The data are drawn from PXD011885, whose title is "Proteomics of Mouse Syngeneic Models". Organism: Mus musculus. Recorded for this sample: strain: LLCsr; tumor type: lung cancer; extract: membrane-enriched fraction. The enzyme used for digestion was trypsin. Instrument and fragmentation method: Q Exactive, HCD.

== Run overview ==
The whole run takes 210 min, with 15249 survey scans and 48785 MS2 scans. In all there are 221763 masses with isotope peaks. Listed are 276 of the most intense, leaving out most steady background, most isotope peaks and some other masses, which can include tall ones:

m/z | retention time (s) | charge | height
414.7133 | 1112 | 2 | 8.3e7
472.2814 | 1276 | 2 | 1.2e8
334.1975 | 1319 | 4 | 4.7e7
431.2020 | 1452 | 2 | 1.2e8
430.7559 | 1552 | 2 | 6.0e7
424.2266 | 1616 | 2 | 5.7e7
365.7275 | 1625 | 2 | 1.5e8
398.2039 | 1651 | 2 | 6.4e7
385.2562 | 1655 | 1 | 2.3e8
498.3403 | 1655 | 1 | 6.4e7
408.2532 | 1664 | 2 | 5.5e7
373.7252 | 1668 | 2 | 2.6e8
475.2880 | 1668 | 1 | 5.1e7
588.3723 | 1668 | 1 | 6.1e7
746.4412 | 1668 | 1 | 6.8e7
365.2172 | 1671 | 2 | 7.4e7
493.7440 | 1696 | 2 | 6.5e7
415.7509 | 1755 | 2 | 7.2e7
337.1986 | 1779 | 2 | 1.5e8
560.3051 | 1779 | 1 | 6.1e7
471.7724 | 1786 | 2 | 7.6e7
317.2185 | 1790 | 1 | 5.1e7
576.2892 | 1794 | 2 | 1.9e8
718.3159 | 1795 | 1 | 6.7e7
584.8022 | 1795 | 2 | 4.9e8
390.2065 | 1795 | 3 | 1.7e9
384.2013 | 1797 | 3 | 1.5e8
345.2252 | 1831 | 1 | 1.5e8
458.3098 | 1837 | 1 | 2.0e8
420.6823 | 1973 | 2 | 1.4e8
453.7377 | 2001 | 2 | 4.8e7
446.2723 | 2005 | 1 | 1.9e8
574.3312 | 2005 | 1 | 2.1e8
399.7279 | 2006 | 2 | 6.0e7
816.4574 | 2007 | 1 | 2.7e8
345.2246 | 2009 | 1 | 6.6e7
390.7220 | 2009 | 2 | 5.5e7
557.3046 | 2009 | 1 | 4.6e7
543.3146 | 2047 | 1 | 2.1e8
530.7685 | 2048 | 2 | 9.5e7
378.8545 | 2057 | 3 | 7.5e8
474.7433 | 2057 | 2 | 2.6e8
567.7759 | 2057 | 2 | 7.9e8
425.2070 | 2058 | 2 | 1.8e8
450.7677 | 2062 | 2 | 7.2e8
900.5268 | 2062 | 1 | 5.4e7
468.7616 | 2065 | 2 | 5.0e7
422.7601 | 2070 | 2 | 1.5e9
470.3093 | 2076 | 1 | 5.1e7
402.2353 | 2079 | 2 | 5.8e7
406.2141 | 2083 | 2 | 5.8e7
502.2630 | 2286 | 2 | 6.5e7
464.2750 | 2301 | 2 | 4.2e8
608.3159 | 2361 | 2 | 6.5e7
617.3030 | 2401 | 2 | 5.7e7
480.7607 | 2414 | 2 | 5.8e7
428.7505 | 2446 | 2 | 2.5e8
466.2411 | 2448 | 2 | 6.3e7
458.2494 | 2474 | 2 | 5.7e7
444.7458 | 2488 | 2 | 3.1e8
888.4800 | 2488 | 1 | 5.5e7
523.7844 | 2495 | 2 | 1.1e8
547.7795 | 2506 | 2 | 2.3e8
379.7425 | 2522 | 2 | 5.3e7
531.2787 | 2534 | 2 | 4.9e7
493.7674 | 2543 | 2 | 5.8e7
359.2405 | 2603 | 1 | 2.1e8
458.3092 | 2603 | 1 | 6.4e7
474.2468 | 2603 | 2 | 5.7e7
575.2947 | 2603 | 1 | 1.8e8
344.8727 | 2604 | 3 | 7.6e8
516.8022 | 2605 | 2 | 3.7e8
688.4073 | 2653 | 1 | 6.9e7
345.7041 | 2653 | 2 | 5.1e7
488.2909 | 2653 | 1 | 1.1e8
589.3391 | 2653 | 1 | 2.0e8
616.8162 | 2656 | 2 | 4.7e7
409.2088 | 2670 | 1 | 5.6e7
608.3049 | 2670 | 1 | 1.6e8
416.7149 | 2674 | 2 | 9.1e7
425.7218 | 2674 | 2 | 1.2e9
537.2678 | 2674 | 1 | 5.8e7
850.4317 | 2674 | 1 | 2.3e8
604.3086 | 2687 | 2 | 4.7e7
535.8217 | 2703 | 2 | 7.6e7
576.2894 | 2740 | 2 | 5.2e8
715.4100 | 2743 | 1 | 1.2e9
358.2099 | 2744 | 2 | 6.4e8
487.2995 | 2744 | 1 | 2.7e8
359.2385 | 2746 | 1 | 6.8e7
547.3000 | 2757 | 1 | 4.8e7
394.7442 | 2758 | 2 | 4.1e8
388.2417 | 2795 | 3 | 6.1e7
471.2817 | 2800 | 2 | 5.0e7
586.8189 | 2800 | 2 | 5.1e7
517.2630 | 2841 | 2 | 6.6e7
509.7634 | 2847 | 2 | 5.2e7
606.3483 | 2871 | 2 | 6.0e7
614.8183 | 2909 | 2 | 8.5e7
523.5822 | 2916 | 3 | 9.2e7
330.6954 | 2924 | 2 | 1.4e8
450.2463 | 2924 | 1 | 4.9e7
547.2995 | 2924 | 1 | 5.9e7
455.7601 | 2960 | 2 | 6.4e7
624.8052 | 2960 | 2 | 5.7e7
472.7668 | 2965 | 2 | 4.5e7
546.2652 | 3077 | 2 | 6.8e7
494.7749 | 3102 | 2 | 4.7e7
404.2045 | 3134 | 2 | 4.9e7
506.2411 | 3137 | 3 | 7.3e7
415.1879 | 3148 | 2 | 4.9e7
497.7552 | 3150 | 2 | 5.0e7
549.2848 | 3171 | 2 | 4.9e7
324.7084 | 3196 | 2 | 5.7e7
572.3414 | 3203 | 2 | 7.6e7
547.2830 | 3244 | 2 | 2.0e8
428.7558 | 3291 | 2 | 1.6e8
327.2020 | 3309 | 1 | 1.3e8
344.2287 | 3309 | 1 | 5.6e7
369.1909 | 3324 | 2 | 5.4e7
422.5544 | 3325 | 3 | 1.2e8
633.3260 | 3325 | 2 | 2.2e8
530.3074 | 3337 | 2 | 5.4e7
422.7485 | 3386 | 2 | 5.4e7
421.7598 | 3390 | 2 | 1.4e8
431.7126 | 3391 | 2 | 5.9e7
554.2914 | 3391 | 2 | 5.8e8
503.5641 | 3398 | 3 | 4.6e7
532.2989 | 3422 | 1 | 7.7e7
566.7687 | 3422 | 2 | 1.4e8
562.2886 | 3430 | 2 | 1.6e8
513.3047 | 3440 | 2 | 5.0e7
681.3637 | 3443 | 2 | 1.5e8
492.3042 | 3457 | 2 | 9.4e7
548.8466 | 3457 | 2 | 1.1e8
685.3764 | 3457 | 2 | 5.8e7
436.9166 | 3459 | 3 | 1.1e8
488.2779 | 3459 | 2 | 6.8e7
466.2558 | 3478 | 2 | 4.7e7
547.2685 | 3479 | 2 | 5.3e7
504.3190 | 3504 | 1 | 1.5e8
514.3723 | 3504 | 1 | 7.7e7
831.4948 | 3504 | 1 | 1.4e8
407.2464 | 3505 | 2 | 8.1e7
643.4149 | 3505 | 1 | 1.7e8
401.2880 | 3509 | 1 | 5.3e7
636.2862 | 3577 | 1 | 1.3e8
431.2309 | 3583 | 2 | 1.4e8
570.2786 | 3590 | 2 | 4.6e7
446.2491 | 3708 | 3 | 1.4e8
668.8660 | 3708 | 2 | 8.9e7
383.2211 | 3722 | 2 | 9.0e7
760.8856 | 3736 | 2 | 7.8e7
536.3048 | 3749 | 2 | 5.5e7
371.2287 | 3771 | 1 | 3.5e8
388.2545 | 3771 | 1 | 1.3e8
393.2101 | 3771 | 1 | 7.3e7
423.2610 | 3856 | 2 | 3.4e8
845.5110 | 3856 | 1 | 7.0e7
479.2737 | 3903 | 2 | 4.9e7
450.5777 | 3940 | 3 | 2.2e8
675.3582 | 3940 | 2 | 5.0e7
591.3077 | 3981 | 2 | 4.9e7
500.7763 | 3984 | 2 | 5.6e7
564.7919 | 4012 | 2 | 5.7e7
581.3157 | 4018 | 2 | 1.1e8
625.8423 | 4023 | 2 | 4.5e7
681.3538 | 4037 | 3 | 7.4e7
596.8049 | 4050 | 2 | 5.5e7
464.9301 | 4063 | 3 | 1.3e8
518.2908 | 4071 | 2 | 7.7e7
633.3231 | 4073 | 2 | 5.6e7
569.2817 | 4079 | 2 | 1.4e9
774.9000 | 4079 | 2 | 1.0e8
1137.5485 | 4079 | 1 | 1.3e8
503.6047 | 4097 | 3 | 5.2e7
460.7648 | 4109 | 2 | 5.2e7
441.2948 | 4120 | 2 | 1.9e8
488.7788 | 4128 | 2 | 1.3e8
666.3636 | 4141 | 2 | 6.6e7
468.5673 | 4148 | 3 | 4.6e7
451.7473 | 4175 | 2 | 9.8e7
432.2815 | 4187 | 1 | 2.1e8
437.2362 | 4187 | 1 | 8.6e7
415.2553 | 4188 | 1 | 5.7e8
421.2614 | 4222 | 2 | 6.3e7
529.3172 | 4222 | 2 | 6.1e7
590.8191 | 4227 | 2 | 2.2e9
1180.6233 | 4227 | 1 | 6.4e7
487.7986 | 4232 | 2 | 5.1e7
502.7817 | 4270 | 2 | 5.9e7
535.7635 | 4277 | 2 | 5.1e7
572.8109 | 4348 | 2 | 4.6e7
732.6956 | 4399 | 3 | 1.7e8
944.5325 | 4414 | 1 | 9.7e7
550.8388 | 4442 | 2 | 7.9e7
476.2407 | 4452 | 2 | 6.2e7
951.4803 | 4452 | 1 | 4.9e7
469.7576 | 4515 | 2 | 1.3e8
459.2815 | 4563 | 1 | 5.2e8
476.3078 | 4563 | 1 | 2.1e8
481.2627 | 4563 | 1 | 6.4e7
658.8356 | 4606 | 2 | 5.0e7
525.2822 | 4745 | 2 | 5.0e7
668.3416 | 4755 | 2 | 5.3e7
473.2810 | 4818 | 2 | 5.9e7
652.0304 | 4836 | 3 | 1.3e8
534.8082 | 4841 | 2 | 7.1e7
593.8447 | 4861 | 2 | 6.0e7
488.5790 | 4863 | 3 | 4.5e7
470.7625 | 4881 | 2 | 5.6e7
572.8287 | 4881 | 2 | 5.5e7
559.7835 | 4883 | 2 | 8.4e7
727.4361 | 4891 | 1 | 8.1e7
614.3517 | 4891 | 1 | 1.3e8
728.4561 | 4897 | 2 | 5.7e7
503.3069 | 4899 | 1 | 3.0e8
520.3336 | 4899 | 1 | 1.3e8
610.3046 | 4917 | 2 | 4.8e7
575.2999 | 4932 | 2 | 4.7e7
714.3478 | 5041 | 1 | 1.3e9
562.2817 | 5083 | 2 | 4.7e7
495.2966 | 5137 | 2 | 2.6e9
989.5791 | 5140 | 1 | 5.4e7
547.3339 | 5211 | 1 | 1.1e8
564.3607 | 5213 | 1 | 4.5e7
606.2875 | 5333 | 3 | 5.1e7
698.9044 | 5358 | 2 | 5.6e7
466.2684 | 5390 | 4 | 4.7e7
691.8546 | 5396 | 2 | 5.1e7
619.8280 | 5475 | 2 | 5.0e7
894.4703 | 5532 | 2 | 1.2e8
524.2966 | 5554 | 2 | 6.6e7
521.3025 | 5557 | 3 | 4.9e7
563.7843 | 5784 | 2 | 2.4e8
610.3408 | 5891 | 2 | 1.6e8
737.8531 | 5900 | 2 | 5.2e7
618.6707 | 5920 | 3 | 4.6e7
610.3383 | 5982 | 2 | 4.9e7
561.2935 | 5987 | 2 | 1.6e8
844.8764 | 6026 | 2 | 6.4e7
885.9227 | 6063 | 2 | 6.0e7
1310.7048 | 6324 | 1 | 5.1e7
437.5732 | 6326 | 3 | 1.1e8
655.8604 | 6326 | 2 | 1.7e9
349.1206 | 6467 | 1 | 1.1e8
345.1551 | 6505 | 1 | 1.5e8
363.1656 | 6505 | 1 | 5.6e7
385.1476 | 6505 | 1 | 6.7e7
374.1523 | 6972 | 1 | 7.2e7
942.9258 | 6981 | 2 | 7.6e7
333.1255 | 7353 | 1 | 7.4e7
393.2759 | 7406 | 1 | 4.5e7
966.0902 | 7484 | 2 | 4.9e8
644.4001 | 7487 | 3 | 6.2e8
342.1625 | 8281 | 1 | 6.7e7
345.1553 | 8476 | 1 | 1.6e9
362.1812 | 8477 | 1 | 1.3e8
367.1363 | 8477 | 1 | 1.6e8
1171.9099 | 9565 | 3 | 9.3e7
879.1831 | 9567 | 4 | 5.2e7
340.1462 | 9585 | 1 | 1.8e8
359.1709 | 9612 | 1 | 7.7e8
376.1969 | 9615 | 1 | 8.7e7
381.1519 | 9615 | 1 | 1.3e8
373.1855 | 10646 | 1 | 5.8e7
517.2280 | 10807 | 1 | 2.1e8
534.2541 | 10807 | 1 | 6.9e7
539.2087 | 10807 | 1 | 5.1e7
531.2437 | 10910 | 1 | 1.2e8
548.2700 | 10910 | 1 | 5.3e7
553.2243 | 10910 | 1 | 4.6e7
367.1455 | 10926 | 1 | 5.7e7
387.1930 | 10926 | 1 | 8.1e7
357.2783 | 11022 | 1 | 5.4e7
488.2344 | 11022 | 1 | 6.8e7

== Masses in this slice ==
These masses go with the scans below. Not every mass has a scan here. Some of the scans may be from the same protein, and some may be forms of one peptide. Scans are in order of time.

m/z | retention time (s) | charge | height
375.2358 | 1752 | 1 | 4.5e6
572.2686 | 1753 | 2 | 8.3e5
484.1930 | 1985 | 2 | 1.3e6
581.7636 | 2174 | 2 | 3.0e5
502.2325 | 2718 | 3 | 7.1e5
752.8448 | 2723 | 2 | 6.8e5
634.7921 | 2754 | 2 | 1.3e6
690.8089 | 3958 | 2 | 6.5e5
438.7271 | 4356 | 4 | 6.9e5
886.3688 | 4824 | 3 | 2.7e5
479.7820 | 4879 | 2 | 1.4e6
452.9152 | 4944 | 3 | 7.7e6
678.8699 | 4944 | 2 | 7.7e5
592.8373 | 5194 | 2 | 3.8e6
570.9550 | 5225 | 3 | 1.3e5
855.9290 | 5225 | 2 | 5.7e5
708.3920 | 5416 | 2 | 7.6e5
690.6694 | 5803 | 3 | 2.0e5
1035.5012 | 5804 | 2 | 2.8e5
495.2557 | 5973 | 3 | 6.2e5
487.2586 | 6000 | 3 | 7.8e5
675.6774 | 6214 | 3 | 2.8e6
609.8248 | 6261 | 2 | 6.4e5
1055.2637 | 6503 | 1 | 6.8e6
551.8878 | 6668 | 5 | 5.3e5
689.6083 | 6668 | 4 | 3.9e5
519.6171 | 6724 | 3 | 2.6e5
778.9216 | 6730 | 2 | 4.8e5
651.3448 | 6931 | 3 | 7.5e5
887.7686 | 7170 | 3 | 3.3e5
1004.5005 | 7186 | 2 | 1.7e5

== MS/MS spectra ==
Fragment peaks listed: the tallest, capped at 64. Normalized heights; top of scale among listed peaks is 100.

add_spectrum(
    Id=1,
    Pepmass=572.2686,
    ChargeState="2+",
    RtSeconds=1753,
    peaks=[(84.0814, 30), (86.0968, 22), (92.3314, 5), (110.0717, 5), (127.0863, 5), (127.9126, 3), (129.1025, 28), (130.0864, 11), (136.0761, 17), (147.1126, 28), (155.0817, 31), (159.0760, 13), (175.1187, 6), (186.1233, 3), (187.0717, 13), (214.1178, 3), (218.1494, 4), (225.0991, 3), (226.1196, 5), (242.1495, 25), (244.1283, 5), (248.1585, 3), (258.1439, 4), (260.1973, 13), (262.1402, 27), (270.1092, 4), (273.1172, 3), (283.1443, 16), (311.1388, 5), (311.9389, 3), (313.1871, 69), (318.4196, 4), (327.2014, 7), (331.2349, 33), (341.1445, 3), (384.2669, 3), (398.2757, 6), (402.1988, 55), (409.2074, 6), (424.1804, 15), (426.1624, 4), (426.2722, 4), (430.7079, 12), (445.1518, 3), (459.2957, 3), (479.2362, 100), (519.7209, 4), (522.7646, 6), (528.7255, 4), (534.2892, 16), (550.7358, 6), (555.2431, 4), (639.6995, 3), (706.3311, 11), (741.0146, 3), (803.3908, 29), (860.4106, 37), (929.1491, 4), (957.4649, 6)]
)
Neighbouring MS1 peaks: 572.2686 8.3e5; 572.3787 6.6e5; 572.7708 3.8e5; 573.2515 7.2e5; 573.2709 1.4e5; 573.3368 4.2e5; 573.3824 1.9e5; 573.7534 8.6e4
Ranking:
* DAPGPGDSTQAK (confidence 99%)
From: Nesprin-2 (Syne2, Q6ZWQ0)
Assignments: 84.0814 is Imm-K-17, 127.0863 is internal PG-28, 129.1025 is y_1-18, 130.0864 is y_1-17, 147.1126 is y_1, 155.0817 is internal PG, 159.0760 is a_2, 187.0717 is b_2, 218.1494 is y_2, 226.1196 is internal APG, 270.1092 is internal PGD, 341.1445 is b_4, 402.1988 is y_8^2, 424.1804 is internal PGPGD, 430.7079 is y_9^2, 479.2362 is y_10^2, 534.2892 is y_5, 706.3311 is y_7, 803.3908 is y_8, 860.4106 is y_9, 957.4649 is y_10

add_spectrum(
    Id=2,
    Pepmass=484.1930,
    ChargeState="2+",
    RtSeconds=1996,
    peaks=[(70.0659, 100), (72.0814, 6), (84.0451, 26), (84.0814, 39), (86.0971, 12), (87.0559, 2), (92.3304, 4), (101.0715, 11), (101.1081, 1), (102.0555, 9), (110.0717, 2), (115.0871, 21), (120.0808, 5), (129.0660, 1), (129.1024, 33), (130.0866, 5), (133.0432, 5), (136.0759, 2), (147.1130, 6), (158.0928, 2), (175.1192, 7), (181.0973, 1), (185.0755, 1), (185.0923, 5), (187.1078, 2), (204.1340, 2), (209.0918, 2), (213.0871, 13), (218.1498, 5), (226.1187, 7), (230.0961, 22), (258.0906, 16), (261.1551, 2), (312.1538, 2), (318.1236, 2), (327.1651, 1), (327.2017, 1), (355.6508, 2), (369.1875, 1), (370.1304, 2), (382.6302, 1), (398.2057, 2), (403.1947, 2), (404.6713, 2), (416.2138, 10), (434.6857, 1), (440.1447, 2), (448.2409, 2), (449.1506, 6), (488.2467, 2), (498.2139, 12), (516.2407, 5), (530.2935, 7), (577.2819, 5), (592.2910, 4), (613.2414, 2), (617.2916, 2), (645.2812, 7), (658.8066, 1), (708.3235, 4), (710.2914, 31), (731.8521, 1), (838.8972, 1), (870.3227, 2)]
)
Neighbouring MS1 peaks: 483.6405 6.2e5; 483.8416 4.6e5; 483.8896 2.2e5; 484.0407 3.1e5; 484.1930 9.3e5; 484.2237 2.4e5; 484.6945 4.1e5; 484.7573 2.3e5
Ranking:
* PC(cam)PDYC(cam)R (confidence 98%)
From: Glypican-1 (Gpc1, Q9QZF2)
Assignments: 70.0659 is Imm-P, 133.0432 is Imm-C(cam), 136.0759 is Imm-Y, 158.0928 is y_1-17, 175.1192 is y_1, 230.0961 is a_2, 258.0906 is b_2, 318.1236 is y_2-17, 355.6508 is y_5^2, 498.2139 is y_3, 613.2414 is y_4, 710.2914 is y_5, 870.3227 is y_6

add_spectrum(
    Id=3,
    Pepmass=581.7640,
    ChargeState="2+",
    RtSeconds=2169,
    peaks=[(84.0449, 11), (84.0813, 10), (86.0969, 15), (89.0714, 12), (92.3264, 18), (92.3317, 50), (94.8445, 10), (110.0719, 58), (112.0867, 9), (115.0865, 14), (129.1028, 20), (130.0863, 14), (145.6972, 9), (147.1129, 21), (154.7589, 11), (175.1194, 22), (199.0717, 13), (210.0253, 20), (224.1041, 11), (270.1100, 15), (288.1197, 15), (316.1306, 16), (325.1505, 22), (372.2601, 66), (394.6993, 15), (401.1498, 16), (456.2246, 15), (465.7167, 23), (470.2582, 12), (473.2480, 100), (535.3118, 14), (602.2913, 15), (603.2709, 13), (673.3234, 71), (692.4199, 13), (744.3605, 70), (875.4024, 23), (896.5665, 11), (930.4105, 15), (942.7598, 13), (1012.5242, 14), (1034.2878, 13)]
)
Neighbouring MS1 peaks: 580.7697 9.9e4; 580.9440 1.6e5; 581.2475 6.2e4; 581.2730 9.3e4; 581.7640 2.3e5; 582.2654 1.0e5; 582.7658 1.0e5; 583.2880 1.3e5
Ranking:
* ESAMAAEPGGSR (confidence 99%)
From: Nesprin-2 (Syne2, Q6ZWQ0)
Assignments: 84.0449 is Imm-E-18, 112.0867 is Imm-R-17, 175.1194 is y_1, 199.0717 is b_2-18, 270.1100 is b_3-18, 288.1197 is b_3, 401.1498 is b_4-18, 456.2246 is y_5-17, 473.2480 is y_5, 602.2913 is y_6, 673.3234 is y_7, 744.3605 is y_8, 875.4024 is y_9

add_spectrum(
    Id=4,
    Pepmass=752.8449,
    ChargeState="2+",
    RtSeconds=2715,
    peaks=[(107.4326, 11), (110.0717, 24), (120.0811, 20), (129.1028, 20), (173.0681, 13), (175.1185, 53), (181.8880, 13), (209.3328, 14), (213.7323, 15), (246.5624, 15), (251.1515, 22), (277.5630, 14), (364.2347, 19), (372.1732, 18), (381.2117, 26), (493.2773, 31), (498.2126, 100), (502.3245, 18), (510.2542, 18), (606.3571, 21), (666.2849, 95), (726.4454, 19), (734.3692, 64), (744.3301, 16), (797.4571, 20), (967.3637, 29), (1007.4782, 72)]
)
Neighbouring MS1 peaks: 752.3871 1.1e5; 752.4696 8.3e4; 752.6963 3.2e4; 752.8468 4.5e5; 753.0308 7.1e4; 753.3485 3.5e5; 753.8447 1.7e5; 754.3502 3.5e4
Ranking:
* GVPGARPC(cam)PDYC(cam)R (confidence 90%)
From: Glypican-1 (Gpc1, Q9QZF2)
Assignments: 129.1028 is a_2, 175.1185 is y_1, 498.2126 is y_3, 666.2849 is y_11-17^2, 744.3301 is p-17^2, 967.3637 is y_7, 1007.4782 is b_10

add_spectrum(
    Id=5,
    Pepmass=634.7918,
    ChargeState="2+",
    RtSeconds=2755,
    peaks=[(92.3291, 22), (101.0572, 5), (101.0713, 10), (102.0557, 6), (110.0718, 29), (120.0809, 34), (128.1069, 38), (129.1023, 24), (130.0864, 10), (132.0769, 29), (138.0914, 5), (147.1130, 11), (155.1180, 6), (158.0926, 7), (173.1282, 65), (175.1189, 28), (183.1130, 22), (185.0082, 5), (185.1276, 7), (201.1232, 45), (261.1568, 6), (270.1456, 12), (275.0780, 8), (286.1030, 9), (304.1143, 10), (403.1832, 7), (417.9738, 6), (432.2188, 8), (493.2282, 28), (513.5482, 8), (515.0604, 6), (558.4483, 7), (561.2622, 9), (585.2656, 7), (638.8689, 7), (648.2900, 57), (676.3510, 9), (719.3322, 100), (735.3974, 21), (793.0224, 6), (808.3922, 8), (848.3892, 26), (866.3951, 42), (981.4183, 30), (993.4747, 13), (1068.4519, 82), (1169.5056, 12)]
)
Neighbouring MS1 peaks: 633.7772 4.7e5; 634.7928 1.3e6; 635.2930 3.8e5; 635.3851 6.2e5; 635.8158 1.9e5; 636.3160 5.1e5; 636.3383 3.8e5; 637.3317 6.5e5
Ranking:
* VTSDFASEQER (confidence 99%)
From: Nesprin-2 (Syne2, Q6ZWQ0)
Assignments: 101.0713 is Imm-Q, 102.0557 is Imm-E, 120.0809 is Imm-F, 158.0926 is y_1-17, 173.1282 is a_2, 175.1189 is y_1, 183.1130 is b_2-18, 201.1232 is b_2, 270.1456 is b_3-18, 286.1030 is internal TSD-18, 304.1143 is internal TSD, 403.1832 is b_4, 432.2188 is y_3, 561.2622 is y_4, 585.2656 is y_10^2, 648.2900 is y_5, 719.3322 is y_6, 848.3892 is y_7-18, 866.3951 is y_7, 981.4183 is y_8, 1068.4519 is y_9, 1169.5056 is y_10

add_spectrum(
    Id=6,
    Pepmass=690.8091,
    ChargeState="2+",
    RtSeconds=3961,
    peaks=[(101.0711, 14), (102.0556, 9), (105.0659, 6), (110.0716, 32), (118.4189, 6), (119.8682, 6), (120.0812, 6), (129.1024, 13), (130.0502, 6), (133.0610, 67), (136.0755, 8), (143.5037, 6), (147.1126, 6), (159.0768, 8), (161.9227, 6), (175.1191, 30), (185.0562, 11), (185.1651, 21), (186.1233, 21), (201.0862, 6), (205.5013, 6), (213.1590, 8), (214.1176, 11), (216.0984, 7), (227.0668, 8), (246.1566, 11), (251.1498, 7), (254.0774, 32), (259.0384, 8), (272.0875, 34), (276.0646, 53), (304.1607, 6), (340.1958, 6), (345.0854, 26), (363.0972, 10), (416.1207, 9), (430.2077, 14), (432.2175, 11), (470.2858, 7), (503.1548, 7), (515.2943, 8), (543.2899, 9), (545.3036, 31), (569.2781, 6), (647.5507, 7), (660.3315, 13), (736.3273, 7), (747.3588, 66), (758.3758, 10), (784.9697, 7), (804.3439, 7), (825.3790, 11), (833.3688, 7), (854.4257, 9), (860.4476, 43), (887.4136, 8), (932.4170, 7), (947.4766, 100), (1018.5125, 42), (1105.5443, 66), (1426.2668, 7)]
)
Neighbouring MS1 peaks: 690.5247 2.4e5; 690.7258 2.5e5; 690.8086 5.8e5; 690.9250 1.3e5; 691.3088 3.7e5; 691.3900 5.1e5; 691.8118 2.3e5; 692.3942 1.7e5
Ranking:
* DC(cam)SASLSDLQER (confidence 99%)
From: Nesprin-2 (Syne2, Q6ZWQ0)
Assignments: 101.0711 is Imm-Q, 102.0556 is Imm-E, 159.0768 is internal SA, 175.1191 is y_1, 276.0646 is b_2, 304.1607 is y_2, 345.0854 is b_3-18, 363.0972 is b_3, 416.1207 is b_4-18, 432.2175 is y_3, 503.1548 is b_5-18, 545.3036 is y_4, 660.3315 is y_5, 747.3588 is y_6, 860.4476 is y_7, 947.4766 is y_8, 1018.5125 is y_9, 1105.5443 is y_10

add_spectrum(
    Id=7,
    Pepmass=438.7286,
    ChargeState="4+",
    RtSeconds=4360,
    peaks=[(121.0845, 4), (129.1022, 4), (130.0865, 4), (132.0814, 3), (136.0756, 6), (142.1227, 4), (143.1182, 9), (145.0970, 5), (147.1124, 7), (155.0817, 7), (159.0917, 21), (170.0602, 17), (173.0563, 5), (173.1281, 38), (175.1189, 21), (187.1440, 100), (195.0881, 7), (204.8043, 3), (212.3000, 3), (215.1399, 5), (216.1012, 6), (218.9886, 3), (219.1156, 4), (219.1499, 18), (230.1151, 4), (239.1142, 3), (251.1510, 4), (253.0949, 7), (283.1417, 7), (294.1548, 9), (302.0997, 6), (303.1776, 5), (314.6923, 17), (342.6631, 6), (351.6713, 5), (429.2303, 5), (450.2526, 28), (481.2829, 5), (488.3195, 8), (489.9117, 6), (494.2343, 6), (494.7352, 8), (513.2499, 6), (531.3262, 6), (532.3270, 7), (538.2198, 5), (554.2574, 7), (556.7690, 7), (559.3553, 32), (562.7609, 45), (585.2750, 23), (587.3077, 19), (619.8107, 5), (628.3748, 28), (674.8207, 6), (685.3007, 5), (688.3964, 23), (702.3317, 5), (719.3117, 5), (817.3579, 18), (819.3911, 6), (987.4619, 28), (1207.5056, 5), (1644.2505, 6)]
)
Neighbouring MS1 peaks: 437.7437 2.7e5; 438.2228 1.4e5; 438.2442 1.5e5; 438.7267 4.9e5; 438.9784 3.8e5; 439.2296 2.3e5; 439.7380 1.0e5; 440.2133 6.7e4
Ranking:
* TLATQLHGIDDHFQR (confidence 99%)
From: Glypican-1 (Gpc1, Q9QZF2)
Assignments: 175.1189 is y_1, 187.1440 is a_2, 195.0881 is internal HG, 215.1399 is b_2, 230.1151 is internal TQ, 251.1510 is internal LH, 253.0949 is internal DH, 294.1548 is y_4^2, 303.1776 is y_2, 342.6631 is y_5-18^2, 351.6713 is y_5^2, 450.2526 is y_3, 494.2343 is y_8^2, 513.2499 is y_13^3, 554.2574 is y_9-17^2, 562.7609 is y_9^2, 587.3077 is y_4, 628.3748 is b_6, 674.8207 is y_11-17^2, 685.3007 is y_5-17, 702.3317 is y_5, 817.3579 is y_6, 987.4619 is y_8

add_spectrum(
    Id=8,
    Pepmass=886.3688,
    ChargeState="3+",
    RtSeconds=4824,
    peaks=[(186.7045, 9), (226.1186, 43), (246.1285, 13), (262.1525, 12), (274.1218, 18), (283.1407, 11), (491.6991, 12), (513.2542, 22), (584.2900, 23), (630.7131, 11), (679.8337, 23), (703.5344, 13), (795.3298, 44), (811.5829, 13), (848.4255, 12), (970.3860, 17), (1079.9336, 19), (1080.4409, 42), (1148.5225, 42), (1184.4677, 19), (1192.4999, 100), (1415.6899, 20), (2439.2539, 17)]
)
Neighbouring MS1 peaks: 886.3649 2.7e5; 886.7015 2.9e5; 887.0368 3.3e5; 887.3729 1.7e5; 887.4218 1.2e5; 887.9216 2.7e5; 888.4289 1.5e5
Ranking:
* IC(cam)PQGYTC(cam)C(cam)TSEMEENLANHSR (confidence 60%)
* other (confidence 40%)
From: Glypican-1 (Gpc1, Q9QZF2), if the peptide is right
Assignments: 246.1285 is a_2, 262.1525 is y_2, 274.1218 is b_2, 283.1407 is internal PQG, 513.2542 is y_4, 584.2900 is y_5, 795.3298 is y_20^3, 1079.9336 is y_18^2, 1080.4409 is y_18^2 M+1, 1192.4999 is y_20^2

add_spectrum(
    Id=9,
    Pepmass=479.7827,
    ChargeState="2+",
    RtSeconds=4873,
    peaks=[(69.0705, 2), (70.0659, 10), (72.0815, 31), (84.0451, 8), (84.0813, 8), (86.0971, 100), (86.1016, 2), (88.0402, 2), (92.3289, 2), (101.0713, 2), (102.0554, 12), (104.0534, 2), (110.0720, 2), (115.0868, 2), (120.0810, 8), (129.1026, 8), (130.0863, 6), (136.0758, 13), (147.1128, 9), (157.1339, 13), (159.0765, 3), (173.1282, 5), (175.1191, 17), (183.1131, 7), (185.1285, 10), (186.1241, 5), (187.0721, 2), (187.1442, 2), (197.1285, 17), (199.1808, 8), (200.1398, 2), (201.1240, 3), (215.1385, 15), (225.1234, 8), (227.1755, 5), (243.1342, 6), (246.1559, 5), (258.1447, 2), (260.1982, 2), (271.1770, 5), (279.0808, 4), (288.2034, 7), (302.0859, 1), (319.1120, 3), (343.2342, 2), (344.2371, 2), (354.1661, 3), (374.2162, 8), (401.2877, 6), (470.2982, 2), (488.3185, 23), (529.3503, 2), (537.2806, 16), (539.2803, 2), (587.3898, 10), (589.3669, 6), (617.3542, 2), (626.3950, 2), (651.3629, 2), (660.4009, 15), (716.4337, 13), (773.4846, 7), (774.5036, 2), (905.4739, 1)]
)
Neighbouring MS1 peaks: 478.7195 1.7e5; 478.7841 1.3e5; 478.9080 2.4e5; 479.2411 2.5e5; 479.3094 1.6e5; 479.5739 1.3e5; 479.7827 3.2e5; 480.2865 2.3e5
Ranking:
* ELEVSILR (confidence 99%)
From: Nesprin-2 (Syne2, Q6ZWQ0)
Assignments: 72.0815 is Imm-V, 84.0451 is Imm-E-18, 86.0971 is Imm-L/I, 102.0554 is a_1, 173.1282 is internal SI-28, 175.1191 is y_1, 183.1131 is internal SI-18, 199.1808 is internal IL-28, 201.1240 is internal SI, 215.1385 is a_2, 225.1234 is b_2-18, 227.1755 is internal IL, 243.1342 is b_2, 271.1770 is y_2-17, 288.2034 is y_2, 354.1661 is b_3-18, 401.2877 is y_3, 488.3185 is y_4, 587.3898 is y_5, 716.4337 is y_6

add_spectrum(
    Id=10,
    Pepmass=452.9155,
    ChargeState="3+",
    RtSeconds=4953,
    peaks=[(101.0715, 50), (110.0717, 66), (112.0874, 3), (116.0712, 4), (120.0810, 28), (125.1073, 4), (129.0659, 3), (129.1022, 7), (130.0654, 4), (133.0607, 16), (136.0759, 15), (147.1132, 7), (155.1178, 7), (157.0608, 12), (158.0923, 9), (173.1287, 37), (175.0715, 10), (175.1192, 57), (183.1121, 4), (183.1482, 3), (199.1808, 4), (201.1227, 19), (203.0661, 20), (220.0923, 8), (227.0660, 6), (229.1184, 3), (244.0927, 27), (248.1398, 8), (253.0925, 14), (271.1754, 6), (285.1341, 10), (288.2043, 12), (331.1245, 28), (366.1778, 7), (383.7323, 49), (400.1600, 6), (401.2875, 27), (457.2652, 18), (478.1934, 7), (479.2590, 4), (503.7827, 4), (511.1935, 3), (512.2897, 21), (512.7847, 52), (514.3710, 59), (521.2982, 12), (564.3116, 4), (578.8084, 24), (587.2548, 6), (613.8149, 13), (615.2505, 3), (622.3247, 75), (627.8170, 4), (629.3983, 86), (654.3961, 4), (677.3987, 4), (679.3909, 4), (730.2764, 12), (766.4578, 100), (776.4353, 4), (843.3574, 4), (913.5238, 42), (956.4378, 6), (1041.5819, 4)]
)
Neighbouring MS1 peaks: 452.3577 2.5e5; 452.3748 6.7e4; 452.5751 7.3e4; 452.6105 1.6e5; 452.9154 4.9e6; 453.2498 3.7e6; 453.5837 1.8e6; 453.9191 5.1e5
Ranking:
* LSDQFHDILIR (confidence 99%)
From: Programmed cell death protein 6 (Pdcd6, P12815)
Assignments: 101.0715 is Imm-Q, 110.0717 is Imm-H, 112.0874 is Imm-R-17, 120.0810 is Imm-F, 158.0923 is y_1-17, 173.1287 is a_2, 175.0715 is internal SD-28, 175.1192 is y_1, 183.1121 is b_2-18, 201.1227 is b_2, 203.0661 is internal SD, 229.1184 is internal DI, 244.0927 is internal DQ, 253.0925 is internal HD, 271.1754 is y_2-17, 285.1341 is internal FH, 288.2043 is y_2, 331.1245 is internal SDQ, 366.1778 is internal HDI, 383.7323 is y_6^2, 400.1600 is internal FHD, 401.2875 is y_3, 457.2652 is y_7^2, 478.1934 is internal SDQF, 479.2590 is internal HDIL, 512.2897 is y_8-18^2, 512.7847 is y_8-17^2, 514.3710 is y_4, 521.2982 is y_8^2, 578.8084 is y_9^2, 613.8149 is y_10-17^2, 622.3247 is y_10^2, 629.3983 is y_5, 766.4578 is y_6, 843.3574 is b_7, 913.5238 is y_7, 956.4378 is b_8, 1041.5819 is y_8

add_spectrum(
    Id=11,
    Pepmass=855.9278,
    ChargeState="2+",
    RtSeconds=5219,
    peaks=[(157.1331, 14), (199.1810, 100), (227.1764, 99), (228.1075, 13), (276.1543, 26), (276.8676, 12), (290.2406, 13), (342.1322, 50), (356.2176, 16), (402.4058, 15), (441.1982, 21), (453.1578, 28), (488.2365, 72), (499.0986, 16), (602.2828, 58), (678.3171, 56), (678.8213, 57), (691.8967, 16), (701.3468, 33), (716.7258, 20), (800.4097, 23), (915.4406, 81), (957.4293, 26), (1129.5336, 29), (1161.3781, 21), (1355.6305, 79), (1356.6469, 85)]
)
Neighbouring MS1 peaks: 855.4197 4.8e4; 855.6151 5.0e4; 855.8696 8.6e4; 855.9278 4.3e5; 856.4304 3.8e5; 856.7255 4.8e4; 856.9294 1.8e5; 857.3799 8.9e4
Ranking:
* LLEPEDVDVVNPDEK (confidence 99%)
From: Nesprin-2 (Syne2, Q6ZWQ0)
Assignments: 199.1810 is a_2, 227.1764 is b_2, 276.1543 is y_2, 342.1322 is internal PED, 356.2176 is b_3, 441.1982 is internal PEDV, 488.2365 is y_4, 602.2828 is y_5, 678.3171 is y_12^2, 678.8213 is y_12^2 M+1, 701.3468 is y_6, 800.4097 is y_7, 915.4406 is y_8, 1129.5336 is y_10, 1355.6305 is y_12

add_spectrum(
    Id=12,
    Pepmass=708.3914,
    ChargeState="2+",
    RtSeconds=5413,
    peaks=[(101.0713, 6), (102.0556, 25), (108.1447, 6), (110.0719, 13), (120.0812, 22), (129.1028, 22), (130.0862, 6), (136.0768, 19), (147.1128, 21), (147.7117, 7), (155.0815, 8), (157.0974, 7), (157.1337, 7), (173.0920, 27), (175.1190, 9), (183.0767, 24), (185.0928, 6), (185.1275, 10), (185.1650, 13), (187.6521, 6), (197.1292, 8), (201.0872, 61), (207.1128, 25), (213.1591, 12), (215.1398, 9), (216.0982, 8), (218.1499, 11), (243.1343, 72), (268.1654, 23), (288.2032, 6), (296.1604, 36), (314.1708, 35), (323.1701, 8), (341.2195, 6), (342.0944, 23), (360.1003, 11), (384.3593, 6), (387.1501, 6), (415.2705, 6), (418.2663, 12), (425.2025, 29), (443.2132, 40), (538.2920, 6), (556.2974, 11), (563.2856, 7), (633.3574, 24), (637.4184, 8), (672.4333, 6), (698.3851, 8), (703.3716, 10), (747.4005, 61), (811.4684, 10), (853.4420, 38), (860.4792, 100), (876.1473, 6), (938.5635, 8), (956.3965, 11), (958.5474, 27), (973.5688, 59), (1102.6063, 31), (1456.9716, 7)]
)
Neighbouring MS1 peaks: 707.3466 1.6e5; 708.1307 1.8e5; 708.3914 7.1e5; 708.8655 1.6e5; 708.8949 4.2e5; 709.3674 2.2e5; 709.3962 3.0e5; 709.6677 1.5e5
Ranking:
* EALEILNTNSLAK (confidence 99%)
From: Nesprin-2 (Syne2, Q6ZWQ0)
Assignments: 102.0556 is a_1, 129.1028 is y_1-18, 130.0862 is y_1-17, 147.1128 is y_1, 157.1337 is internal AL-28, 173.0920 is a_2, 183.0767 is b_2-18, 185.1275 is internal AL, 201.0872 is b_2, 215.1398 is internal LE-28, 216.0982 is internal NT, 218.1499 is y_2, 243.1343 is internal LE, 296.1604 is b_3-18, 314.1708 is b_3, 341.2195 is internal ILN, 418.2663 is y_4, 425.2025 is b_4-18, 443.2132 is b_4, 538.2920 is b_5-18, 556.2974 is b_5, 633.3574 is y_6, 747.4005 is y_7, 860.4792 is y_8, 973.5688 is y_9, 1102.6063 is y_10

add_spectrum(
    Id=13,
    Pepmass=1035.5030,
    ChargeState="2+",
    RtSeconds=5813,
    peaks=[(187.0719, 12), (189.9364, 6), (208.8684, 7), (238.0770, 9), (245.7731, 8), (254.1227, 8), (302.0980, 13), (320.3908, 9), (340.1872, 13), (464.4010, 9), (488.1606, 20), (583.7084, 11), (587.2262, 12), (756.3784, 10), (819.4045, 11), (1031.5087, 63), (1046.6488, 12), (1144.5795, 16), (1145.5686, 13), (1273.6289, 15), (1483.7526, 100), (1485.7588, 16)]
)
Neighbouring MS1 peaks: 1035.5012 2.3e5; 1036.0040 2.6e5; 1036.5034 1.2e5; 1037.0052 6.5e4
Ranking:
* DADGEVPLEIPDNQLSTEK (confidence 90%)
From: Nesprin-2 (Syne2, Q6ZWQ0)
Assignments: 187.0719 is b_2, 302.0980 is b_3, 340.1872 is internal PLE, 488.1606 is b_5, 587.2262 is b_6, 819.4045 is y_7, 1031.5087 is y_9, 1144.5795 is y_10, 1273.6289 is y_11, 1483.7526 is y_13

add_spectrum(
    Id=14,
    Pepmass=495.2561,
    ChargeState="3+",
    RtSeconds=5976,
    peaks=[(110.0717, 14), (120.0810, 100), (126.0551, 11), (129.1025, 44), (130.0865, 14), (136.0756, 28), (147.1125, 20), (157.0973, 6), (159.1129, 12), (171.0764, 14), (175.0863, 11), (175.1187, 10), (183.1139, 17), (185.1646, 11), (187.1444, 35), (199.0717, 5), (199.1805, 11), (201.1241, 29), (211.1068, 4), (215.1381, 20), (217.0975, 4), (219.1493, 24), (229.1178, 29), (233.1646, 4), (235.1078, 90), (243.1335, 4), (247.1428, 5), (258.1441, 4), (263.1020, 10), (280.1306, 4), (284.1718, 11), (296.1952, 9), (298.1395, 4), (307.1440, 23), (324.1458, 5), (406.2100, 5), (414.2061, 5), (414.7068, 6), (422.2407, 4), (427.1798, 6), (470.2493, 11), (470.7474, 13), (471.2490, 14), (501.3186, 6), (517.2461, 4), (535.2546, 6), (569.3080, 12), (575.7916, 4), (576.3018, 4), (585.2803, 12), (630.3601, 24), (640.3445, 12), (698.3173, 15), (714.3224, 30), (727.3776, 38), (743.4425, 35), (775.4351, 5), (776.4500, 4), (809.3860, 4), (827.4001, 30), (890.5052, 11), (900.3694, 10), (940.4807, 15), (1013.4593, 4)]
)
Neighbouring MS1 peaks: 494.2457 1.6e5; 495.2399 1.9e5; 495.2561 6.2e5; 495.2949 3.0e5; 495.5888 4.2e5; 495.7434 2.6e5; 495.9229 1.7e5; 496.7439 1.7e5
Ranking:
* ESVEVLLEDWHK (confidence 99%)
From: Nesprin-2 (Syne2, Q6ZWQ0)
Assignments: 110.0717 is Imm-H, 129.1025 is y_1-18, 130.0865 is y_1-17, 147.1125 is y_1, 199.0717 is b_2-18, 284.1718 is y_2, 298.1395 is b_3-18, 414.2061 is y_6^2, 427.1798 is b_4-18, 470.2493 is y_3, 470.7474 is y_7^2, 471.2490 is y_7^2 M+1, 575.7916 is y_9-18^2, 585.2803 is y_4, 714.3224 is y_5, 809.3860 is y_6-18, 827.4001 is y_6, 940.4807 is y_7
Likely interfering peptide: DFSAFFQK (2+, m/z 495.24): 263.1020 is b_2, 422.2407 is y_3, 569.3080 is y_4, 640.3445 is y_5, 727.3776 is y_6

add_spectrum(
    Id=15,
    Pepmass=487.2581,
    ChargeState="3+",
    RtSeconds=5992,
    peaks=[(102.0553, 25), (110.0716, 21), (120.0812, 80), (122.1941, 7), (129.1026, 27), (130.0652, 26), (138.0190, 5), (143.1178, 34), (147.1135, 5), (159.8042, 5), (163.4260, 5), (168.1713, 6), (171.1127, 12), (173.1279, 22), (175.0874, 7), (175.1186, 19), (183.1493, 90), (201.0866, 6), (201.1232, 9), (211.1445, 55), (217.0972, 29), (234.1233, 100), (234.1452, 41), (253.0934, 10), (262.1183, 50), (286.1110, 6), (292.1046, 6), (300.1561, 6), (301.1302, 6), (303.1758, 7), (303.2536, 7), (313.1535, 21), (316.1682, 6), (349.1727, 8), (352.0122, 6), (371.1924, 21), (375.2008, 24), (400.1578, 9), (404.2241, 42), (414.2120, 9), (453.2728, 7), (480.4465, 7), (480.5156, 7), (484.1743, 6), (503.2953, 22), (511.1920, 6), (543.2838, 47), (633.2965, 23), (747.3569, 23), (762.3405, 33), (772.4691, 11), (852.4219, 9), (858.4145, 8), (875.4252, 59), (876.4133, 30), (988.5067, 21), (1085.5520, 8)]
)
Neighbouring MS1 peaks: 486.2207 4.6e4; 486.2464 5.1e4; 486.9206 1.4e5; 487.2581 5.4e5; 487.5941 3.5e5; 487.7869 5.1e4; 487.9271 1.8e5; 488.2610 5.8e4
Ranking:
* NFIPLLEFHDSK (confidence 99%)
From: Nesprin-2 (Syne2, Q6ZWQ0)
Assignments: 102.0553 is Imm-E, 110.0716 is Imm-H, 120.0812 is Imm-F, 129.1026 is y_1-18, 147.1135 is y_1, 175.0874 is y_3^2, 183.1493 is internal IP-28, 211.1445 is internal IP, 234.1233 is a_2, 234.1452 is y_2, 253.0934 is internal HD, 262.1183 is b_2, 349.1727 is y_3, 375.2008 is b_3, 400.1578 is internal FHD, 453.2728 is internal PLLE, 543.2838 is y_9^2, 633.2965 is y_5, 762.3405 is y_6, 875.4252 is y_7, 988.5067 is y_8, 1085.5520 is y_9

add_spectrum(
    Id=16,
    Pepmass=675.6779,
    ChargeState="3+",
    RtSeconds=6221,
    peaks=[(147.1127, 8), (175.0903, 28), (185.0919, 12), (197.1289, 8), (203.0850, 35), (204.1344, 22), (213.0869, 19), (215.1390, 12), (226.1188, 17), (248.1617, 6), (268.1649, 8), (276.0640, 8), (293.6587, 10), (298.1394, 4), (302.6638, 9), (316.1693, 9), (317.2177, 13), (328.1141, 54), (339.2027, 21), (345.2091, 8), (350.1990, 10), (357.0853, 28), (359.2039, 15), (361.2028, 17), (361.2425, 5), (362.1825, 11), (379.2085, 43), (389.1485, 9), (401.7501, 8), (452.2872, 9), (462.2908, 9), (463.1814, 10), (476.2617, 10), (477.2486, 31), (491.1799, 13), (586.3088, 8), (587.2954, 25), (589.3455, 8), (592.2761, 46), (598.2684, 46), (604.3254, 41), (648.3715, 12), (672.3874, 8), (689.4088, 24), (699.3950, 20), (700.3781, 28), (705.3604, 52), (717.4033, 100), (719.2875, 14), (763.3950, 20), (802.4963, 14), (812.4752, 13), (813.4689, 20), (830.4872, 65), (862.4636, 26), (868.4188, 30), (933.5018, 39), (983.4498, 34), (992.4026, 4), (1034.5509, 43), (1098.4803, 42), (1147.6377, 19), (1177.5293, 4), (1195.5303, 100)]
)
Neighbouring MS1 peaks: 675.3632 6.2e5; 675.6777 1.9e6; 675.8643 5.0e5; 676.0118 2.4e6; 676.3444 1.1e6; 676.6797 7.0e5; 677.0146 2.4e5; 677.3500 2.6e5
Ranking:
* QLHPQLLPDDYLDC(cam)LGK (confidence 99%)
From: Glypican-1 (Gpc1, Q9QZF2)
Assignments: 147.1127 is y_1, 185.0919 is internal PD-28, 204.1344 is y_2, 213.0869 is internal PD, 226.1188 is internal PQ, 276.0640 is internal DC(cam), 293.6587 is b_5-18^2, 302.6638 is b_5^2, 317.2177 is y_3, 328.1141 is internal PDD, 339.2027 is internal PQL, 350.1990 is b_6-18^2, 359.2039 is b_6^2, 362.1825 is b_3-17, 379.2085 is b_3, 389.1485 is internal LDC(cam), 452.2872 is internal PQLL, 476.2617 is b_4, 477.2486 is y_4, 491.1799 is internal PDDY, 586.3088 is b_5-18, 587.2954 is b_5-17, 592.2761 is y_5, 598.2684 is y_10^2, 604.3254 is b_5, 689.4088 is a_6, 699.3950 is b_6-18, 700.3781 is b_6-17, 705.3604 is y_6, 717.4033 is b_6, 719.2875 is internal PDDYLD, 802.4963 is a_7, 812.4752 is b_7-18, 813.4689 is b_7-17, 830.4872 is b_7, 868.4188 is y_7, 983.4498 is y_8, 1098.4803 is y_9, 1177.5293 is y_10-18, 1195.5303 is y_10

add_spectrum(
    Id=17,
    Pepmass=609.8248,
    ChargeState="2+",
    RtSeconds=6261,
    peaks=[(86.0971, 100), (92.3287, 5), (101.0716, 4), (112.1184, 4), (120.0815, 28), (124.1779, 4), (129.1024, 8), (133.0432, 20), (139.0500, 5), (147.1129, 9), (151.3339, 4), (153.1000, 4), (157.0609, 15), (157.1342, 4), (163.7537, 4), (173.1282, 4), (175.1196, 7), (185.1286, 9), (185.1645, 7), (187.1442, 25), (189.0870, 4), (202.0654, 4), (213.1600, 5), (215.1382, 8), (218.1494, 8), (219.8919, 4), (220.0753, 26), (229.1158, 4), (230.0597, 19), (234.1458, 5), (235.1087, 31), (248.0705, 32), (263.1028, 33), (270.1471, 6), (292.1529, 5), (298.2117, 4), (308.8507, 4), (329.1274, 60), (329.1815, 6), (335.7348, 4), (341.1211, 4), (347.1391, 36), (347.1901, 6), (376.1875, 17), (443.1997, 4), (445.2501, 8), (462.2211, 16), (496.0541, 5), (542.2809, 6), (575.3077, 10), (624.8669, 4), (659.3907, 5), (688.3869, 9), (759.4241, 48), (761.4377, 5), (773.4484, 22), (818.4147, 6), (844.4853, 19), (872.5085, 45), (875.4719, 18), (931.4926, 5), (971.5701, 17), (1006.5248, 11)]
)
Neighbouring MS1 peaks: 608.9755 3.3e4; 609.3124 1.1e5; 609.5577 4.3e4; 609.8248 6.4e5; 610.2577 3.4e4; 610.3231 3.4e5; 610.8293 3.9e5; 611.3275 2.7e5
Ranking:
* C(cam)SVLALLDEAK (confidence 99%)
From: Nesprin-2 (Syne2, Q6ZWQ0)
Assignments: 86.0971 is Imm-L/I, 129.1024 is y_1-18, 133.0432 is a_1, 147.1129 is y_1, 157.1342 is internal LA-28, 185.1286 is internal LA, 185.1645 is internal VL-28, 213.1600 is internal VL, 218.1494 is y_2, 220.0753 is a_2, 230.0597 is b_2-18, 248.0705 is b_2, 298.2117 is internal LAL, 329.1274 is b_3-18, 329.1815 is y_3-18, 347.1391 is b_3, 347.1901 is y_3, 462.2211 is y_4, 575.3077 is y_5, 688.3869 is y_6, 759.4241 is y_7, 872.5085 is y_8, 971.5701 is y_9

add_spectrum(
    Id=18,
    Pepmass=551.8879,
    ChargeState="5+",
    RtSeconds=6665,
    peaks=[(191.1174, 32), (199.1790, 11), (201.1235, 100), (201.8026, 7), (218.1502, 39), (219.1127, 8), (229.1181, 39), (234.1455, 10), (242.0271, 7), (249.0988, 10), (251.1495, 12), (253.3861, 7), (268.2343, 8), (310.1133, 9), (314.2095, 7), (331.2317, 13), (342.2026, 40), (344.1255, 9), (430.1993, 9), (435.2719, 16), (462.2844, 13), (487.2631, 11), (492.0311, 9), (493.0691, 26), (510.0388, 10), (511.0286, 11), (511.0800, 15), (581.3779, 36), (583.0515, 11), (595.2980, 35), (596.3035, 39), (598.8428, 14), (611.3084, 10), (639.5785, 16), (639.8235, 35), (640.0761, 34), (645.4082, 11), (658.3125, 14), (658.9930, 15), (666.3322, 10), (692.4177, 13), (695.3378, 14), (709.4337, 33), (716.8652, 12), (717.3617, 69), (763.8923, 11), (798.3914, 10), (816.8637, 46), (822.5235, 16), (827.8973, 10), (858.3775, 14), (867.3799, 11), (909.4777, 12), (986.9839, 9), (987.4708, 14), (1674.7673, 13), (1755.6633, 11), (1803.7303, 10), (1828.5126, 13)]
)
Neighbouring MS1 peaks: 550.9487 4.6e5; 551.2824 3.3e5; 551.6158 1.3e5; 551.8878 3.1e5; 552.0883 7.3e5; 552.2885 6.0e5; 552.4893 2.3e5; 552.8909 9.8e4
Ranking:
* SILDLLQHGDHADGSSADTLQHLIAK (confidence 90%)
From: Nesprin-2 (Syne2, Q6ZWQ0)
Assignments: 201.1235 is b_2, 218.1502 is y_2, 310.1133 is internal HGD, 314.2095 is b_3, 331.2317 is y_3, 342.2026 is internal ILD, 435.2719 is internal HLIA, 462.2844 is y_8^2, 581.3779 is y_5, 598.8428 is y_11^2, 658.3125 is y_19^3, 692.4177 is y_6-17, 709.4337 is y_6, 763.8923 is y_15^2, 822.5235 is y_7, 986.9839 is y_19^2

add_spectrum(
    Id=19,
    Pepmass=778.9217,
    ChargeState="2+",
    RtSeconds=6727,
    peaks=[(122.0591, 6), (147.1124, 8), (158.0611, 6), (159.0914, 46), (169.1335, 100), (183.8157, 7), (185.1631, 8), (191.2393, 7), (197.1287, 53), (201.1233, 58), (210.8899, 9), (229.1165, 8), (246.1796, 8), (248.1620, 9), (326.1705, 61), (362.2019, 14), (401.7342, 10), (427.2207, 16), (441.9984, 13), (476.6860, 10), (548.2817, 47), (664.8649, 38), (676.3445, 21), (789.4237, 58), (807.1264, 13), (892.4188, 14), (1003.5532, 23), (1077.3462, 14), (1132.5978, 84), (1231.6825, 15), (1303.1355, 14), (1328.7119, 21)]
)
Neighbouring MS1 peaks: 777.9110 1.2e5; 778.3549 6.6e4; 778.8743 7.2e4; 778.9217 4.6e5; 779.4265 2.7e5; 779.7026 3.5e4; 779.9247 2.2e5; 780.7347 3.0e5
Ranking:
* EVPVETLLQWNTK (confidence 99%)
From: Nesprin-2 (Syne2, Q6ZWQ0)
Assignments: 147.1124 is y_1, 159.0914 is Imm-W, 169.1335 is internal VP-28, 197.1287 is internal VP, 201.1233 is a_2, 229.1165 is b_2, 248.1620 is y_2, 326.1705 is b_3, 362.2019 is y_3, 427.2207 is internal PVET, 548.2817 is y_4, 664.8649 is y_11^2, 676.3445 is y_5, 789.4237 is y_6, 1003.5532 is y_8, 1132.5978 is y_9, 1231.6825 is y_10, 1328.7119 is y_11

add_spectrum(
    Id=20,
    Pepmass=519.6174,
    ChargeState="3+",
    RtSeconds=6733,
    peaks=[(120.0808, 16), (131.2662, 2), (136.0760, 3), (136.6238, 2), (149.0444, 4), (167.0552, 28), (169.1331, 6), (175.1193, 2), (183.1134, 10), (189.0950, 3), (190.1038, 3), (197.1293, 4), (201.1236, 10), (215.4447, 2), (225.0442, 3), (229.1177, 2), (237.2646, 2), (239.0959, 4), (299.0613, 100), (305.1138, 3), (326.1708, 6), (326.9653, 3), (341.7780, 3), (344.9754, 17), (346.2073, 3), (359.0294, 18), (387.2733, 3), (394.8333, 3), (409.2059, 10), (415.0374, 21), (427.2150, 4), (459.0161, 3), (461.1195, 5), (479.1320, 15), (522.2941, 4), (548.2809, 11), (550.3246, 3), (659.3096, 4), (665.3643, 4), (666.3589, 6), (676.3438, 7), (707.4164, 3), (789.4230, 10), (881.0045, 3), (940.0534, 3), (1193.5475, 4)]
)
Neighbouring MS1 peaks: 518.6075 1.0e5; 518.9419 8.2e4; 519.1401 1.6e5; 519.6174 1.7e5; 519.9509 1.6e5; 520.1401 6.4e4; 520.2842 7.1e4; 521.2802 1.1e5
Same neutral mass as scan 19, in a different charge state and at about the same time. Recurring here: scan 19's b_2, b_3, y_4, y_5 and y_6.
Ranking:
* EVPVETLLQWNTK (confidence 90%)
From: Nesprin-2 (Syne2, Q6ZWQ0)
Assignments: 201.1236 is a_2, 229.1177 is b_2, 326.1708 is b_3, 548.2809 is y_4, 659.3096 is y_5-17, 676.3438 is y_5, 789.4230 is y_6

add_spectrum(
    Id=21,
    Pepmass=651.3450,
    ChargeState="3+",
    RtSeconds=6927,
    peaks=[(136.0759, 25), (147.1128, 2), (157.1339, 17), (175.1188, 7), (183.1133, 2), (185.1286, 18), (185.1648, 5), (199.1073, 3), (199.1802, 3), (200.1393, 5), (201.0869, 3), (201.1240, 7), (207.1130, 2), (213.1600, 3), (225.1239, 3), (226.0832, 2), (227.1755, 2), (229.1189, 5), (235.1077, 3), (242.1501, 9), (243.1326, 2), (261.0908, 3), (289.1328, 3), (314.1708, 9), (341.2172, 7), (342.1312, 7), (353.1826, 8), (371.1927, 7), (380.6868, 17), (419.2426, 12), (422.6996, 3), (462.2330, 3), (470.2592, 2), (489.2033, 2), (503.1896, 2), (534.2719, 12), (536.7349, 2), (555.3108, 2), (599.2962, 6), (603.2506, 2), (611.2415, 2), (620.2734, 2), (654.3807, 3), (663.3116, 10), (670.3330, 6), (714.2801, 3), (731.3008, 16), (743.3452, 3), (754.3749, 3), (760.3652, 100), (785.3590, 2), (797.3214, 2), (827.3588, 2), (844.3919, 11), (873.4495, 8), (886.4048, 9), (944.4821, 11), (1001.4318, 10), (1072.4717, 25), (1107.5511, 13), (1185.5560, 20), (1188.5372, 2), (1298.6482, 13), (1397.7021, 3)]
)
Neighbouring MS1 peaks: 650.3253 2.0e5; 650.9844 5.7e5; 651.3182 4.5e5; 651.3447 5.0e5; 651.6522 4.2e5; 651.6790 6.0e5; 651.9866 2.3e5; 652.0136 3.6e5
Ranking:
* LAELQVLLADTDAHWEK (confidence 99%)
From: Nesprin-2 (Syne2, Q6ZWQ0)
Assignments: 147.1128 is y_1, 157.1339 is a_2, 185.1286 is b_2, 314.1708 is b_3, 341.2172 is internal LQV, 353.1826 is internal ELQ-18, 371.1927 is internal ELQ, 462.2330 is y_3, 470.2592 is internal ELQV, 536.7349 is y_9^2, 555.3108 is b_5, 599.2962 is y_4, 654.3807 is b_6, 670.3330 is y_5, 754.3749 is y_13-18^2, 785.3590 is y_6, 886.4048 is y_7, 1001.4318 is y_8, 1072.4717 is y_9, 1185.5560 is y_10, 1298.6482 is y_11, 1397.7021 is y_12
Likely interfering peptide: VEMENQIYAIPEDIMR (3+, m/z 650.98): 175.1188 is y_1, 229.1189 is b_2, 419.2426 is y_3, 489.2033 is b_4, 534.2719 is y_4, 663.3116 is y_5, 731.3008 is b_6, 760.3652 is y_6, 844.3919 is b_7, 873.4495 is y_7, 944.4821 is y_8, 1107.5511 is y_9

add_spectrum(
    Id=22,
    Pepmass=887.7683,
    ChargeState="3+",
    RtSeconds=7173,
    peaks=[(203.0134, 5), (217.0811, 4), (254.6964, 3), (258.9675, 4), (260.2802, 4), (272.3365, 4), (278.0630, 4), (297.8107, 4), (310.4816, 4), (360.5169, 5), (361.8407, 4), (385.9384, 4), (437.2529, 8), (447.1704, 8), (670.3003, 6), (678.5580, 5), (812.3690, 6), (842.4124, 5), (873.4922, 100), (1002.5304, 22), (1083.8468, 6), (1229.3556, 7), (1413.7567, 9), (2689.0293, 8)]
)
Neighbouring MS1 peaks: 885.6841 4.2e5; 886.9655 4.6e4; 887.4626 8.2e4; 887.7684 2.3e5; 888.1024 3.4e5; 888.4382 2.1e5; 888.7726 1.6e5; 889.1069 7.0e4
Ranking:
* TEDTLQMDVQSPSNLEPFQNVLR (confidence 60%)
* other (confidence 40%)
From: Nesprin-2 (Syne2, Q6ZWQ0), if the peptide is right
Assignments: 217.0811 is internal DT, 437.2529 is y_7^2, 447.1704 is b_4, 670.3003 is b_6-18, 873.4922 is y_7, 1002.5304 is y_8, 1413.7567 is y_12

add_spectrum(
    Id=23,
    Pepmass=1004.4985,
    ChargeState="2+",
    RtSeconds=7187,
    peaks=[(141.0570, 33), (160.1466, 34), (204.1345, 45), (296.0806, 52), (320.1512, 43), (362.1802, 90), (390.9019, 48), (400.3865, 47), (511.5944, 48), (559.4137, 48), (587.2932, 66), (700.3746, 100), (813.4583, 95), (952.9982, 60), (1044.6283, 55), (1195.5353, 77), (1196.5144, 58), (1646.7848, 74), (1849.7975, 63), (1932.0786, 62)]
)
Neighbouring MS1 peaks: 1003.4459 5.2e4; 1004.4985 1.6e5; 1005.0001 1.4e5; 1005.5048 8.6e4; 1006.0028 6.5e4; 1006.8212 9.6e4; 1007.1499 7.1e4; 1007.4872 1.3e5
Compared with scan 16, this peptide measures about 17.03 Da lighter. Shared peaks include scan 16's y_2 and y_10. Moved by the same mass: scan 16's b_3 to 362.1802, b_5 to 587.2932, b_6 to 700.3746, b_7 to 813.4583.
Ranking:
* (pyro)-QLHPQLLPDDYLDC(cam)LGK (confidence 90%)
From: Glypican-1 (Gpc1, Q9QZF2)
Assignments: 204.1345 is y_2, 362.1802 is b_3, 587.2932 is b_5, 700.3746 is b_6, 813.4583 is b_7, 1195.5353 is y_10, 1646.7848 is y_14

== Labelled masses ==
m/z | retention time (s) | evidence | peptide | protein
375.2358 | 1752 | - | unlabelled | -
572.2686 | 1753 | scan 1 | DAPGPGDSTQAK | Syne2
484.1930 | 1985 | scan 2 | PC(cam)PDYC(cam)R | Gpc1
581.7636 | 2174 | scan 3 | ESAMAAEPGGSR | Syne2
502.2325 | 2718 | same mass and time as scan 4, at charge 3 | GVPGARPC(cam)PDYC(cam)R | Gpc1
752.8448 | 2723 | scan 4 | GVPGARPC(cam)PDYC(cam)R | Gpc1
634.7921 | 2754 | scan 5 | VTSDFASEQER | Syne2
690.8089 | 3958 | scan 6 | DC(cam)SASLSDLQER | Syne2
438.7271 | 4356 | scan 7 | TLATQLHGIDDHFQR | Gpc1
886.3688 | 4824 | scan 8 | IC(cam)PQGYTC(cam)C(cam)TSEMEENLANHSR (uncertain) | Gpc1, if the peptide is right
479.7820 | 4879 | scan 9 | ELEVSILR | Syne2
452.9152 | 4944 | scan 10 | LSDQFHDILIR | Pdcd6
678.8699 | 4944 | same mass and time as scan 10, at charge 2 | LSDQFHDILIR | Pdcd6
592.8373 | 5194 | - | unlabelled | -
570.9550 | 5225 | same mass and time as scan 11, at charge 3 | LLEPEDVDVVNPDEK | Syne2
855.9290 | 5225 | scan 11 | LLEPEDVDVVNPDEK | Syne2
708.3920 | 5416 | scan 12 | EALEILNTNSLAK | Syne2
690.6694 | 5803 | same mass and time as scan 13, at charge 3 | DADGEVPLEIPDNQLSTEK | Syne2
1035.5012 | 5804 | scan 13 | DADGEVPLEIPDNQLSTEK | Syne2
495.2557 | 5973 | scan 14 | ESVEVLLEDWHK | Syne2
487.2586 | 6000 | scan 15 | NFIPLLEFHDSK | Syne2
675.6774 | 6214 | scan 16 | QLHPQLLPDDYLDC(cam)LGK | Gpc1
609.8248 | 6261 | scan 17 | C(cam)SVLALLDEAK | Syne2
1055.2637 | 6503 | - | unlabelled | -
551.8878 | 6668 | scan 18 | SILDLLQHGDHADGSSADTLQHLIAK | Syne2
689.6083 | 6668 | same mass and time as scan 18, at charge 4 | SILDLLQHGDHADGSSADTLQHLIAK | Syne2
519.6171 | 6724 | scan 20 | EVPVETLLQWNTK | Syne2
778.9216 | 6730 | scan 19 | EVPVETLLQWNTK | Syne2
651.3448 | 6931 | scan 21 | LAELQVLLADTDAHWEK | Syne2
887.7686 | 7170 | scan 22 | TEDTLQMDVQSPSNLEPFQNVLR (uncertain) | Syne2, if the peptide is right
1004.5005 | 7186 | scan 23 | (pyro)-QLHPQLLPDDYLDC(cam)LGK | Gpc1

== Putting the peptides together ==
- Scans 1, 3, 5, 6, 9, 11, 12, 13, 14, 15, 17, 18, 19, 20 and 21: 14 peptides of Nesprin-2 (Syne2, Q6ZWQ0). These scans cover residues 260-274, 289-300, 479-501, 515-526, 614-626, 693-704, 747-772, 852-859, 879-891, 1059-1077, 1106-1117, 1136-1146 and 1155-1171 of its 6874 residues. Scan 22 may belong here too.
- Scans 2, 4, 7, 16 and 23: 4 peptides of Glypican-1 (Gpc1, Q9QZF2). These scans cover residues 99-113, 177-193 and 260-272 of its 557 residues. Scan 8 may belong here too.